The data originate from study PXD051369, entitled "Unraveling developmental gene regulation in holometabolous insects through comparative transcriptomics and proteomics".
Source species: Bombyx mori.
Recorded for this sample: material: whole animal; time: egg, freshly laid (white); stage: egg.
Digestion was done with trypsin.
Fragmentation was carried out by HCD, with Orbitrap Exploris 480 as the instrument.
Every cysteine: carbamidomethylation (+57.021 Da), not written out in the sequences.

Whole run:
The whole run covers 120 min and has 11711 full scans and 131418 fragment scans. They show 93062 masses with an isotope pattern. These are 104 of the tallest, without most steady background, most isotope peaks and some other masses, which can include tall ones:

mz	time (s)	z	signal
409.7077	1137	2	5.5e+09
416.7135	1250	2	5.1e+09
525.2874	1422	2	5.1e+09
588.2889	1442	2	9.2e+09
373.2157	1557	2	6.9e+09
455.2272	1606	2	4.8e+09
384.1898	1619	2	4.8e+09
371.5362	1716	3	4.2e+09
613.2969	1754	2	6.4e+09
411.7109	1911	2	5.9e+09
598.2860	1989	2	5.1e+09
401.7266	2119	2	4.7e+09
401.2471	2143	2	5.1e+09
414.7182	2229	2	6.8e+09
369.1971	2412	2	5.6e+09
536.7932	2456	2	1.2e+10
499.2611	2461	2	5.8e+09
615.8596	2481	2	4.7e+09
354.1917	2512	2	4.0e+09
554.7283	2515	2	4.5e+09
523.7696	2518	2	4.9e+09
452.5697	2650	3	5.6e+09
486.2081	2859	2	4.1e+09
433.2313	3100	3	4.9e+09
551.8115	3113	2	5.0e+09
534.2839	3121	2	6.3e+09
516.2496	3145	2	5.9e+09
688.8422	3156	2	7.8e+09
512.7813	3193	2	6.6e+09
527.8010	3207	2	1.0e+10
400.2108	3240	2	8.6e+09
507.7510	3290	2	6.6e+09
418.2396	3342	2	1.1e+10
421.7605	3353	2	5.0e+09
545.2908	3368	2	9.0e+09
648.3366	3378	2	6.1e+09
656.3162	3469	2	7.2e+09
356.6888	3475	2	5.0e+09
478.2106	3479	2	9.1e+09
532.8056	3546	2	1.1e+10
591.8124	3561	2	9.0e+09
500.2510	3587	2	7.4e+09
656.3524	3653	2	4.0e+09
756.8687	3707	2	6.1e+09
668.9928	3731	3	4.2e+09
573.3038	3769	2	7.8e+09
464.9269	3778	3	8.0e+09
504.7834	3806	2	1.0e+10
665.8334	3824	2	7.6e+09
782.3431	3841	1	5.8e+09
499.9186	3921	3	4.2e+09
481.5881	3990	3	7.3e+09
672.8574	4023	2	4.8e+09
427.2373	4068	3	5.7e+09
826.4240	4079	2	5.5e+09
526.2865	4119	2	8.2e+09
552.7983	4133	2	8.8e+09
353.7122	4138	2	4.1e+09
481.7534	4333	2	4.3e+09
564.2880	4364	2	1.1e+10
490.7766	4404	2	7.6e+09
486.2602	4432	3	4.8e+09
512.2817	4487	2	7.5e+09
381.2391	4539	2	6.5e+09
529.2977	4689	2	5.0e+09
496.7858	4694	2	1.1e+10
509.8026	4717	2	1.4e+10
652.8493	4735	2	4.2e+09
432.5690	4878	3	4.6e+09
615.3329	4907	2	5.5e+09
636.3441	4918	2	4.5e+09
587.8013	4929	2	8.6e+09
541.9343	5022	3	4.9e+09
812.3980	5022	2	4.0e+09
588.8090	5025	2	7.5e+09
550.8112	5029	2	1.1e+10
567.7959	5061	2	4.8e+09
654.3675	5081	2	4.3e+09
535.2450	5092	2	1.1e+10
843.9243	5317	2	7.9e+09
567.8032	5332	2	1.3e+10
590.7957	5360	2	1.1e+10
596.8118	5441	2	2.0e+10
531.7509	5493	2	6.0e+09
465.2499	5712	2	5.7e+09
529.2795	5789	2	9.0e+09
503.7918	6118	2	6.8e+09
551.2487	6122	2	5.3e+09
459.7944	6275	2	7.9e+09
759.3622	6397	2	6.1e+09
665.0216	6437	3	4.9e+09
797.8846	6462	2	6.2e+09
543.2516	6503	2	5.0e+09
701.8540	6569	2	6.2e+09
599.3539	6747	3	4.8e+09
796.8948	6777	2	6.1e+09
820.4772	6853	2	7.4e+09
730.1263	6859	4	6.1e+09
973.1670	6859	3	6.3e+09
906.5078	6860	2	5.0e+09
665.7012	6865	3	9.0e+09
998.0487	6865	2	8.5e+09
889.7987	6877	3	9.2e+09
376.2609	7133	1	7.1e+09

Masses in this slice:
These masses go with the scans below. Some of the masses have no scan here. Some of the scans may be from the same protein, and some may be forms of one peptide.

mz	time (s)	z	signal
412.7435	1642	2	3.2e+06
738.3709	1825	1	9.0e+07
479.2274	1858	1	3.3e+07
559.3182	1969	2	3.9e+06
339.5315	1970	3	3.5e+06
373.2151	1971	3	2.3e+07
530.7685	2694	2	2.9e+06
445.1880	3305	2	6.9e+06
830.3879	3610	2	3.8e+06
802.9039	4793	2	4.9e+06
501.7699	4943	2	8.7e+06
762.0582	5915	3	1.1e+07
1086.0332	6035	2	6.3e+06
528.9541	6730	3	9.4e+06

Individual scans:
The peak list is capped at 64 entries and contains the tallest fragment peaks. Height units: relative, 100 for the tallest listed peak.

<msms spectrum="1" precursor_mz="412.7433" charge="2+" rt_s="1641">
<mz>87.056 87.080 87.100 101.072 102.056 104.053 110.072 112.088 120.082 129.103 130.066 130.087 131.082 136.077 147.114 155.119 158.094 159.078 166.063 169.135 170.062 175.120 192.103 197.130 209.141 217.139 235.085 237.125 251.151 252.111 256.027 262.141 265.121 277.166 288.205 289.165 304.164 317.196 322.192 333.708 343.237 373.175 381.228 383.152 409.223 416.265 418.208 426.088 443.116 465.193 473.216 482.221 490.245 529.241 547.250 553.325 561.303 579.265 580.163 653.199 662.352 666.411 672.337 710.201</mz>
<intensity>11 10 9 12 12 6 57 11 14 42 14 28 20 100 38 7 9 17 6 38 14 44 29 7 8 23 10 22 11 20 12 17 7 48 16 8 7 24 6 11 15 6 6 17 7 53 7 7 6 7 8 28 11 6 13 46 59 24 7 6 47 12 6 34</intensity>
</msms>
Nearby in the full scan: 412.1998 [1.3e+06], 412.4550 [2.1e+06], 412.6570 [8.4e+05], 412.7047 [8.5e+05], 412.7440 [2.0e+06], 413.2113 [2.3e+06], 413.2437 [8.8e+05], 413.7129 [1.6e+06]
Peak identities: y(1) at 175.12 | y(3) at 317.20 | y(4) at 416.27 | y(5) at 553.33 | y(5)++ at 277.17 | y(6) at 666.41 | y(6)++ at 333.71 | b(2) at 159.08 | b(4) at 409.22 | y(1)-NH3 at 158.09 | a(2) at 131.08 | a(4) at 381.23 | int ALH at 322.19 | Imm-H at 110.07 | Imm-R-NH3 at 112.09
Candidate: SALHVAAR - very high
Source protein: Uncharacterized protein (A0A8R2DM57)

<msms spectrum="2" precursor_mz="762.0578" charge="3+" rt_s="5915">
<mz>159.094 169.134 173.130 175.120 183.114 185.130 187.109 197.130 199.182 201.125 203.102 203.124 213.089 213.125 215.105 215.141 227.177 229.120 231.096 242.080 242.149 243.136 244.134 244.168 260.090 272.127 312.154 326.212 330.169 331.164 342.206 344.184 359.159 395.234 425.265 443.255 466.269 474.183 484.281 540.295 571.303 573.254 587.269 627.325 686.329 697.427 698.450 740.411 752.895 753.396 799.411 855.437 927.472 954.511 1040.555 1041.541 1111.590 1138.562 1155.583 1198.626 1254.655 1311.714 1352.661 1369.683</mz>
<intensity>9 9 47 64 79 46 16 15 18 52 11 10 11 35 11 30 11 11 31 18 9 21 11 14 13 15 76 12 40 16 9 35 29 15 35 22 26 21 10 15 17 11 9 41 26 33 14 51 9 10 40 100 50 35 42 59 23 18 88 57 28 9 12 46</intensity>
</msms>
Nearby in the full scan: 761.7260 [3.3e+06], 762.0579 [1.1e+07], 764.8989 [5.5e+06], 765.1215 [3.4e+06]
Peak identities: y(1) at 175.12 | y(3) at 425.27 | y(4) at 540.30 | y(5) at 627.33 | y(6) at 740.41 | y(7) at 855.44 | y(8) at 954.51 | y(9) at 1041.54 | y(10) at 1155.58 | y(11) at 1254.66 | y(12) at 1369.68 | b(2) at 201.13 | b(3) at 330.17 | b(4) at 443.26 | y(10)-NH3 at 1138.56 | y(12)-NH3 at 1352.66 | b(2)-H2O at 183.11 | a(2) at 173.13 | int SV at 187.11 | int LL-CO at 199.18 | int VD at 215.11 | int EL-CO at 215.14 | int LL at 227.18 | int LD at 229.12 | int DSG-H2O at 242.08 | int EL at 243.14 | int SGV at 244.13 | int DSG at 260.09 | int GVD at 272.13 | int LLD at 342.21 | int TEL at 344.18 | int DSGV at 359.16
Candidate: VTELLDSGVDVNSVDLSDLHR at M+1 - very high
Source protein: Uncharacterized protein (A0A8R2DM57)

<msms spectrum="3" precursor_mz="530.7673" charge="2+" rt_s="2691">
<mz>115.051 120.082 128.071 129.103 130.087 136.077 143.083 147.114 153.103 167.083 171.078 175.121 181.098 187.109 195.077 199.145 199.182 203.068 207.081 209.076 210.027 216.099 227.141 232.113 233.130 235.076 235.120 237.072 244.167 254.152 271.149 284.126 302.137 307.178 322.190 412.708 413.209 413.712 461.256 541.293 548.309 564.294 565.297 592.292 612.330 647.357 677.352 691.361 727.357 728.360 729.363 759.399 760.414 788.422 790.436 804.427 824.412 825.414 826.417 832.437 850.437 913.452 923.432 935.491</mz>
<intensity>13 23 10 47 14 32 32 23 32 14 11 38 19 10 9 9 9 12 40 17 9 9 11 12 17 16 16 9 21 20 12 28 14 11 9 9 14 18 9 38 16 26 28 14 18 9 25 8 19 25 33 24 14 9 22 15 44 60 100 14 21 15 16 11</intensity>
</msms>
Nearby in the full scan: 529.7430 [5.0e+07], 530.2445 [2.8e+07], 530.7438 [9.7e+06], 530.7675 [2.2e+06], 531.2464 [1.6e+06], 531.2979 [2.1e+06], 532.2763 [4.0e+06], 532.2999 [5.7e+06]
Peak identities: none made
Candidate: no confident match

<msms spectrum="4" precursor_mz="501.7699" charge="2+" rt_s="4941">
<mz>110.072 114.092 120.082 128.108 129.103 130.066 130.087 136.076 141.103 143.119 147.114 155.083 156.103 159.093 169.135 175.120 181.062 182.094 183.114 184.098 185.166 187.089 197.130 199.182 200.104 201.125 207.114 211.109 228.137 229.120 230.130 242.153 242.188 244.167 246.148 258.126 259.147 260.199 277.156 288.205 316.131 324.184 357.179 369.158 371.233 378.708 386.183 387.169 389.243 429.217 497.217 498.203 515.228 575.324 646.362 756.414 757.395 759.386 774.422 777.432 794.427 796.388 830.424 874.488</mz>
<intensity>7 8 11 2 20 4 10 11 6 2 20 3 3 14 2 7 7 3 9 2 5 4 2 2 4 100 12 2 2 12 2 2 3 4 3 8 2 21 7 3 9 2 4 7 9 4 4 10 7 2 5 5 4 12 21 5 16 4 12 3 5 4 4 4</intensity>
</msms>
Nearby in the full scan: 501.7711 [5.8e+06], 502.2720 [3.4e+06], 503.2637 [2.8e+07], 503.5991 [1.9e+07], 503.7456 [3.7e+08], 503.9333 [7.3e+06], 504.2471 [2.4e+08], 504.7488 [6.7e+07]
Peak identities: y(1) at 147.11 | y(2) at 260.20 | y(3) at 389.24 | y(4) at 575.32 | y(5) at 646.36 | y(6) at 774.42 | b(2) at 229.12 | b(3) at 357.18 | y(1)-H2O at 129.10 | y(1)-NH3 at 130.09 | y(2)-H2O at 242.19 | y(3)-H2O at 371.23 | y(6)-H2O at 756.41 | y(6)-NH3 at 757.40 | y(6)-H2O++ at 378.71 | b(2)-H2O at 211.11 | a(2) at 201.13 | int QA at 200.10 | int AW-CO at 230.13 | int LQ at 242.15 | int AW at 258.13 | int WE at 316.13 | int AWE-H2O at 369.16 | int QAW at 386.18 | int AWE at 387.17 | int WEL at 429.22 | int QAWE at 515.23 | Imm-W at 159.09
Candidate: DLQAWELK - very high
Source protein: HMG box domain-containing protein (A0A8R2AKY3)

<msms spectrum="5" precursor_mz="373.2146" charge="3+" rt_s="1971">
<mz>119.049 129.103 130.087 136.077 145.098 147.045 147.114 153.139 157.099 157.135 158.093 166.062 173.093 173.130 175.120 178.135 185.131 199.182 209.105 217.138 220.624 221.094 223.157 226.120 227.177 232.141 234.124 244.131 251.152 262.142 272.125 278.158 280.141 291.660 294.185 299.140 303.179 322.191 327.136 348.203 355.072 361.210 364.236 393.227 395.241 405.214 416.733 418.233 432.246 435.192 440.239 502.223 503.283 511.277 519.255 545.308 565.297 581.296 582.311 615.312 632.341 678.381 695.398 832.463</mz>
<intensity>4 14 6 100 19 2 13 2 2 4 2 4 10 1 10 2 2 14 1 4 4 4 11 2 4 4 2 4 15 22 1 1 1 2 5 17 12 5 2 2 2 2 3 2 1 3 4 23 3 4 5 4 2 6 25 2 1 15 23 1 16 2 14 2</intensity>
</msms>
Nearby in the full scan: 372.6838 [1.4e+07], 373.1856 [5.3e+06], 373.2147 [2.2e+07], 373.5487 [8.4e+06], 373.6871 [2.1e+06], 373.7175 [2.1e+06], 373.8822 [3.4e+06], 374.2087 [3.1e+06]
Peak identities: y(1) at 175.12 | y(2) at 232.14 | y(3) at 303.18 | y(4) at 440.24 | y(4)++ at 220.62 | y(5) at 511.28 | y(6) at 582.31 | y(6)++ at 291.66 | y(7) at 695.40 | y(7)++ at 348.20 | y(8) at 832.46 | y(8)++ at 416.73 | y(8)+++ at 278.16 | b(2) at 173.09 | y(1)-NH3 at 158.09 | a(2) at 145.10 | int AAH at 280.14 | int ALH at 322.19 | int LHL at 364.24 | int HLAA at 393.23
Candidate: TALHLAAHAGR - very high
Source protein: Uncharacterized protein (A0A8R2DM57)

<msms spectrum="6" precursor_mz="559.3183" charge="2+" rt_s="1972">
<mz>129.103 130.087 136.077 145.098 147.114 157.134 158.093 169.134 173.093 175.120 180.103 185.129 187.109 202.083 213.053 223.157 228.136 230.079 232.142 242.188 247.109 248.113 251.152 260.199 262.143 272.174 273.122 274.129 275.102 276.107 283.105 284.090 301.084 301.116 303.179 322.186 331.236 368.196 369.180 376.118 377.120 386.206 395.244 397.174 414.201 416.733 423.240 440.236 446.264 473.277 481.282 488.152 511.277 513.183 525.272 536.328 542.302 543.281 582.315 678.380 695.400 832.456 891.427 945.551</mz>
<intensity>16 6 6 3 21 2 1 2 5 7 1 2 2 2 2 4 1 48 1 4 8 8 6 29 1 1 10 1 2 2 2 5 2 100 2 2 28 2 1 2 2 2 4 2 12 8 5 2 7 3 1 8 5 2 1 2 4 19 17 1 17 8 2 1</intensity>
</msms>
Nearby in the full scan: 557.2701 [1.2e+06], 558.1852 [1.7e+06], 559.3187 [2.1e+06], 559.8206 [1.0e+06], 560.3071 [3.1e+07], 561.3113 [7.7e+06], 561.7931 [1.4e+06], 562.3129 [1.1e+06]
Same neutral mass as scan 5, at another charge and at about the same time. Recurring here: that scan's y(2), y(3), y(4), y(5), y(6), y(7), y(8) and y(8)++.
Peak identities: y(1) at 175.12 | y(2) at 232.14 | y(3) at 303.18 | y(4) at 440.24 | y(5) at 511.28 | y(6) at 582.32 | y(7) at 695.40 | y(8) at 832.46 | y(8)++ at 416.73 | y(9) at 945.55 | y(9)++ at 473.28 | b(2) at 173.09 | b(4) at 423.24 | b(5) at 536.33 | y(1)-NH3 at 158.09 | y(7)-NH3 at 678.38 | a(2) at 145.10 | a(4) at 395.24
Candidate: TALHLAAHAGR - very high
Source protein: Uncharacterized protein (A0A8R2DM57)

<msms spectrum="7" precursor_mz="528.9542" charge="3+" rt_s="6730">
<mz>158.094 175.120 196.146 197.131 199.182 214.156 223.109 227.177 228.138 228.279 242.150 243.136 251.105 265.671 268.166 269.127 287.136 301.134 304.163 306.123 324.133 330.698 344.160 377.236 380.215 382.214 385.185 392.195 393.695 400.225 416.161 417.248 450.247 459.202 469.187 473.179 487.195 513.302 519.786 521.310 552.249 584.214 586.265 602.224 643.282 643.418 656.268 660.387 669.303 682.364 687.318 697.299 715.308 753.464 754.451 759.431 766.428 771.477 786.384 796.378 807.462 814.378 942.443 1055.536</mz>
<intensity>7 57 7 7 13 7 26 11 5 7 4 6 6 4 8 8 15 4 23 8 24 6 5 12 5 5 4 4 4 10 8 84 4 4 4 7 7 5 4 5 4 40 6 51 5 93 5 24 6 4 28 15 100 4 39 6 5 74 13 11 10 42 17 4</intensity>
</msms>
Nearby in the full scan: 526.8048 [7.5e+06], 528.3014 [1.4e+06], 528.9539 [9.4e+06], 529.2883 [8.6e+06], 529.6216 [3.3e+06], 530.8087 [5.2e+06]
Peak identities: y(1) at 175.12 | y(2) at 304.16 | y(3) at 417.25 | y(4)++ at 265.67 | y(5) at 643.42 | y(6) at 771.48 | b(3) at 324.13 | b(4) at 487.20 | b(5) at 602.22 | b(6) at 715.31 | b(7) at 814.38 | b(8) at 942.44 | y(1)-NH3 at 158.09 | y(2)-NH3 at 287.14 | y(3)-NH3 at 400.23 | y(4)-NH3 at 513.30 | y(6)-H2O at 753.46 | y(6)-NH3 at 754.45 | y(6)-H2O++ at 377.24 | b(3)-H2O at 306.12 | b(4)-H2O at 469.19 | b(5)-H2O at 584.21 | b(6)-H2O at 697.30 | a(4) at 459.20 | a(6) at 687.32 | a(7) at 786.38 | int LL-CO at 199.18 | int QL-CO at 214.16 | int LL at 227.18 | int VQ at 228.14 | int QL at 242.15 | int LE at 243.14 | int HY at 301.13 | int HYD at 416.16 | int GHYD at 473.18
Candidate: EGHYDLVQLLLER - very high
Source protein: Uncharacterized protein (A0A8R2DM57)

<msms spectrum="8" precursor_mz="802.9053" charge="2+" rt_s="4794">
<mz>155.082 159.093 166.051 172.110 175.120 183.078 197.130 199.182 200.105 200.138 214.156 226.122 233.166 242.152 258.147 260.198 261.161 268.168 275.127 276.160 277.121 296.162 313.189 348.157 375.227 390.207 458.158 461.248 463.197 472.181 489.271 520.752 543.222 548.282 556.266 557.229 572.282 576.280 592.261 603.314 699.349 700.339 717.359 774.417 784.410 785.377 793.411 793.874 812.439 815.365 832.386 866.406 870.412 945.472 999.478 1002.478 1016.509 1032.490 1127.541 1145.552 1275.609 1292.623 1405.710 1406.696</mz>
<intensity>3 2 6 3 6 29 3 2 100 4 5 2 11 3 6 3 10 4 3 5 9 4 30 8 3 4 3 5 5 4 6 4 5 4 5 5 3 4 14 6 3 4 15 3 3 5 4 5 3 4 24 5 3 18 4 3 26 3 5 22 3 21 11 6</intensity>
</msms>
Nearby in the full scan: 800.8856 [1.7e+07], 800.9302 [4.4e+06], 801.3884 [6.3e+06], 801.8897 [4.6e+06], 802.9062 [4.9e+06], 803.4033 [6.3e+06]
Peak identities: y(2) at 276.16 | y(3) at 375.23 | y(4) at 489.27 | y(5) at 603.31 | y(6) at 717.36 | y(7) at 832.39 | y(8) at 945.47 | y(9) at 1016.51 | y(10) at 1145.55 | y(11) at 1292.62 | y(12) at 1405.71 | b(2) at 200.11 | b(3) at 313.19 | y(2)-H2O at 258.15 | y(6)-H2O at 699.35 | y(6)-NH3 at 700.34 | y(7)-NH3 at 815.37 | y(9)-NH3 at 999.48 | y(10)-H2O at 1127.54 | b(2)-NH3 at 183.08 | b(3)-NH3 at 296.16 | a(2) at 172.11 | int QL-CO at 214.16 | int LF-CO at 233.17 | int QL at 242.15 | int LF at 261.16 | int FE at 277.12 | int FEA at 348.16 | int LFE at 390.21
Candidate: AQLFEAIDNNNVEK - very high
Source protein: Uncharacterized protein (A0A8R2DM57)

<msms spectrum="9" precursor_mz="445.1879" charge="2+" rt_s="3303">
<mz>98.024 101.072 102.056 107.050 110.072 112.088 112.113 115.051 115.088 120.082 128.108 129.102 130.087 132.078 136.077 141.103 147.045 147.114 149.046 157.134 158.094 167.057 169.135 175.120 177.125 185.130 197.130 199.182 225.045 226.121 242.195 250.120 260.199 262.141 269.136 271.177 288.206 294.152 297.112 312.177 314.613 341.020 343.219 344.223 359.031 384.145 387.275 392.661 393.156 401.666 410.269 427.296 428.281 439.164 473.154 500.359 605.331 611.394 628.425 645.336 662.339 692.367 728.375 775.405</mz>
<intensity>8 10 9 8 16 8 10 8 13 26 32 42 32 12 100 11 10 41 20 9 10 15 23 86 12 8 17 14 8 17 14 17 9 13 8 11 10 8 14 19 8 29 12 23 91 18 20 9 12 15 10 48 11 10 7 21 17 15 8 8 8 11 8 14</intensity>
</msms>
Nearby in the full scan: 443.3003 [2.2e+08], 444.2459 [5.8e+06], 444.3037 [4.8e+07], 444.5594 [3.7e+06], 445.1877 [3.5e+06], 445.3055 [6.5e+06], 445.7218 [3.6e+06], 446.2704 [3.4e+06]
Peak identities: none made
Candidate: no confident match

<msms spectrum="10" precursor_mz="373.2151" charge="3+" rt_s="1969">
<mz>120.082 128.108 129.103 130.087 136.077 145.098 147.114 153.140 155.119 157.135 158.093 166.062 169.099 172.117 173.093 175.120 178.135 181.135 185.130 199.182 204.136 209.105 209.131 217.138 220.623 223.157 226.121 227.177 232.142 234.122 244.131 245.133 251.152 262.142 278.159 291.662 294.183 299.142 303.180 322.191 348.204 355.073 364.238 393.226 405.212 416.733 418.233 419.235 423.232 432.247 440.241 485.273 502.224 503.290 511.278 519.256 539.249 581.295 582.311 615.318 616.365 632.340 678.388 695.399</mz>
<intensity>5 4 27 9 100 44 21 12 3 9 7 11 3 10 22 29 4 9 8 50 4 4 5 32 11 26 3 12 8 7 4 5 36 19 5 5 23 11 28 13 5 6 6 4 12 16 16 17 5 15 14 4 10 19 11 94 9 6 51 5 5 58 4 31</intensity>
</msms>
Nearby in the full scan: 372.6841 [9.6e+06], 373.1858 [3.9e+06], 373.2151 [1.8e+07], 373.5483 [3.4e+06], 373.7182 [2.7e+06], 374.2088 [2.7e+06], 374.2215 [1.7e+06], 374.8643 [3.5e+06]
The same neutral mass as scan 6, in a different charge state and at about the same time. Recurring here: scan 6's y(1), y(2), y(3), y(4), y(5), y(6), y(7) and y(8)++.
Peak identities: y(1) at 175.12 | y(2) at 232.14 | y(3) at 303.18 | y(4) at 440.24 | y(4)++ at 220.62 | y(5) at 511.28 | y(6) at 582.31 | y(6)++ at 291.66 | y(7) at 695.40 | y(7)++ at 348.20 | y(8)++ at 416.73 | y(8)+++ at 278.16 | b(2) at 173.09 | b(4) at 423.23 | y(1)-NH3 at 158.09 | a(2) at 145.10 | int ALH at 322.19 | int LHL at 364.24 | int HLAA at 393.23
Candidate: TALHLAAHAGR - very high
Source protein: Uncharacterized protein (A0A8R2DM57)

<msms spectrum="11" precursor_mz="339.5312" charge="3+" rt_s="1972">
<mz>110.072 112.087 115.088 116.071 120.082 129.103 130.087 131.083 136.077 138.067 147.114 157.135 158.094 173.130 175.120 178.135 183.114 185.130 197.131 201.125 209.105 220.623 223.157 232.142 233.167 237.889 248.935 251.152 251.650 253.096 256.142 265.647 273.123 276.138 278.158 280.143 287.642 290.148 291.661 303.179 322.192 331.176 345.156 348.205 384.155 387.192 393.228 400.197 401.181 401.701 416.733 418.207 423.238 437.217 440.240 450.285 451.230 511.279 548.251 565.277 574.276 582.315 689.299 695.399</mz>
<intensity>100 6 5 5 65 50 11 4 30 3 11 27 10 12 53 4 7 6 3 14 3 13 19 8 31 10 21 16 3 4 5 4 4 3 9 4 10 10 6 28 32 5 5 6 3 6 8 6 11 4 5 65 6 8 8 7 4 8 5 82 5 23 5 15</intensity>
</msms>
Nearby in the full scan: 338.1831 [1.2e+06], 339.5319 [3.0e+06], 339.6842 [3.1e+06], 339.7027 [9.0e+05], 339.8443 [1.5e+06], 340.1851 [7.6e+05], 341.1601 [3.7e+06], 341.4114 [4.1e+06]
Compared with scan 5, this peptide measures about 101.05 Da lighter. The two peak together, so the shorter may have broken off the longer in the ion source. The peaks in common include that scan's y(4)++, y(5), y(6), y(6)++, y(7), y(7)++, y(8)++ and y(8)+++.
Peak identities: y(1) at 175.12 | y(2) at 232.14 | y(3) at 303.18 | y(4) at 440.24 | y(4)++ at 220.62 | y(5) at 511.28 | y(5)++ at 256.14 | y(6) at 582.32 | y(6)++ at 291.66 | y(7) at 695.40 | y(7)++ at 348.21 | y(8)++ at 416.73 | y(8)+++ at 278.16 | b(2) at 185.13 | b(3) at 322.19 | b(8)++ at 393.23 | y(1)-NH3 at 158.09 | a(2) at 157.14 | int AH at 209.11 | int LH-CO at 223.16 | int LH at 251.15 | int AAH at 280.14 | Imm-H at 110.07 | Imm-R-NH3 at 112.09
Candidate: ALHLAAHAGR - very high
Source protein: Uncharacterized protein (A0A8R2DM57)

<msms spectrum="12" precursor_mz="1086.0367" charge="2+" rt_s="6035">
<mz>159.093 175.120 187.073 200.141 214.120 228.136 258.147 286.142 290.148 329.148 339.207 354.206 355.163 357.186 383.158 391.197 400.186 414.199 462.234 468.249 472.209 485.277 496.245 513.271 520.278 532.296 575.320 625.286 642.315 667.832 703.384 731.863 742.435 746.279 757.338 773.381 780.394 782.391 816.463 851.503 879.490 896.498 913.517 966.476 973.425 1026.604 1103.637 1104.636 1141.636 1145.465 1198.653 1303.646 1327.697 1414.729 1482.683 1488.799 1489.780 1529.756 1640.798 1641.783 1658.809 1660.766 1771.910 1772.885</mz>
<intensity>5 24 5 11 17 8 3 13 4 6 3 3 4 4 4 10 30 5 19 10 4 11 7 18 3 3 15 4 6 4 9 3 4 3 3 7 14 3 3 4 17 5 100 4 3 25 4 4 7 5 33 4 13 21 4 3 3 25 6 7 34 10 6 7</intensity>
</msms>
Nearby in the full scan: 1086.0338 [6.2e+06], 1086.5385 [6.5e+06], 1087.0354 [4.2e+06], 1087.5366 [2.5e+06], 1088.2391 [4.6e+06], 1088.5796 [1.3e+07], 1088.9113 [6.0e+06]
Peak identities: y(1) at 175.12 | y(2) at 290.15 | y(3) at 391.20 | y(4) at 462.23 | y(5) at 575.32 | y(6) at 703.38 | y(7) at 816.46 | y(8) at 913.52 | y(9) at 1026.60 | y(10) at 1141.64 | y(11) at 1198.65 | y(12) at 1327.70 | y(13) at 1414.73 | y(14) at 1529.76 | y(15) at 1658.81 | b(2) at 187.07 | b(3) at 286.14 | b(4) at 400.19 | b(5) at 513.27 | b(6) at 642.32 | b(7) at 757.34 | b(9) at 973.43 | b(11) at 1145.47 | y(8)-NH3 at 896.50 | y(15)-H2O at 1640.80 | y(15)-NH3 at 1641.78 | b(4)-NH3 at 383.16 | b(5)-NH3 at 496.25 | b(6)-NH3 at 625.29 | a(3) at 258.15 | a(5) at 485.28 | int NI-CO at 200.14 | int VN at 214.12 | int NI at 228.14 | int DVN at 329.15 | int PLQ at 339.21 | int NIED at 472.21
Candidate: ADVNIEDSEGDIPLQLATDR - very high
Source protein: Uncharacterized protein (A0A8R2DM57)

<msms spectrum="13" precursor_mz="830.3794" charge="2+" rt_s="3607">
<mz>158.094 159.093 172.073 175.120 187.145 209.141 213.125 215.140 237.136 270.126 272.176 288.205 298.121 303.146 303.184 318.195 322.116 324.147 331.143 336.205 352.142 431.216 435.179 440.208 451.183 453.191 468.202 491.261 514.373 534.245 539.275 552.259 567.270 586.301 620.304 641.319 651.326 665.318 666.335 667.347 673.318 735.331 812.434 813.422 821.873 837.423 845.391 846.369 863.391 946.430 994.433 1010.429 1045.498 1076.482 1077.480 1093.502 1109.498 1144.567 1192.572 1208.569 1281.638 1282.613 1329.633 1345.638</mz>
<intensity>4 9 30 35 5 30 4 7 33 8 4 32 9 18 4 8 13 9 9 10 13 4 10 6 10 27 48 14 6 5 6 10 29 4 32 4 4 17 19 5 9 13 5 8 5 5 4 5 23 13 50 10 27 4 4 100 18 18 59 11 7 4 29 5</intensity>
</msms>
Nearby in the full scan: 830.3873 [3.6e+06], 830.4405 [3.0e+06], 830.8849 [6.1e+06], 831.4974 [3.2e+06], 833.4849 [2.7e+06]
Peak identities: none made
Candidate: no reliable match

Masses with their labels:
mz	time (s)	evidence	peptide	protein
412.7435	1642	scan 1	SALHVAAR	Uncharacterized protein (A0A8R2DM57)
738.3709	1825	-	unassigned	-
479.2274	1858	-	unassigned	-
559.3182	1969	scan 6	TALHLAAHAGR	Uncharacterized protein (A0A8R2DM57)
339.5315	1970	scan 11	ALHLAAHAGR	Uncharacterized protein (A0A8R2DM57)
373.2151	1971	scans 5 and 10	TALHLAAHAGR	Uncharacterized protein (A0A8R2DM57)
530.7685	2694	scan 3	unassigned	-
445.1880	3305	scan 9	unassigned	-
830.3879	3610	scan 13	unassigned	-
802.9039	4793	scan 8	AQLFEAIDNNNVEK	Uncharacterized protein (A0A8R2DM57)
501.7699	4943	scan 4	DLQAWELK	HMG box domain-containing protein (A0A8R2AKY3)
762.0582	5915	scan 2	VTELLDSGVDVNSVDLSDLHR at M+1	Uncharacterized protein (A0A8R2DM57)
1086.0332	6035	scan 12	ADVNIEDSEGDIPLQLATDR	Uncharacterized protein (A0A8R2DM57)
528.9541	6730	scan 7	EGHYDLVQLLLER	Uncharacterized protein (A0A8R2DM57)

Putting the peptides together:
- Scans 1, 2, 5, 6, 7, 8, 10, 11 and 12: 7 peptides of Uncharacterized protein (A0A8R2DM57). These scans cover residues 15-28, 50-60, 73-92 and 136-177 of its 237 residues.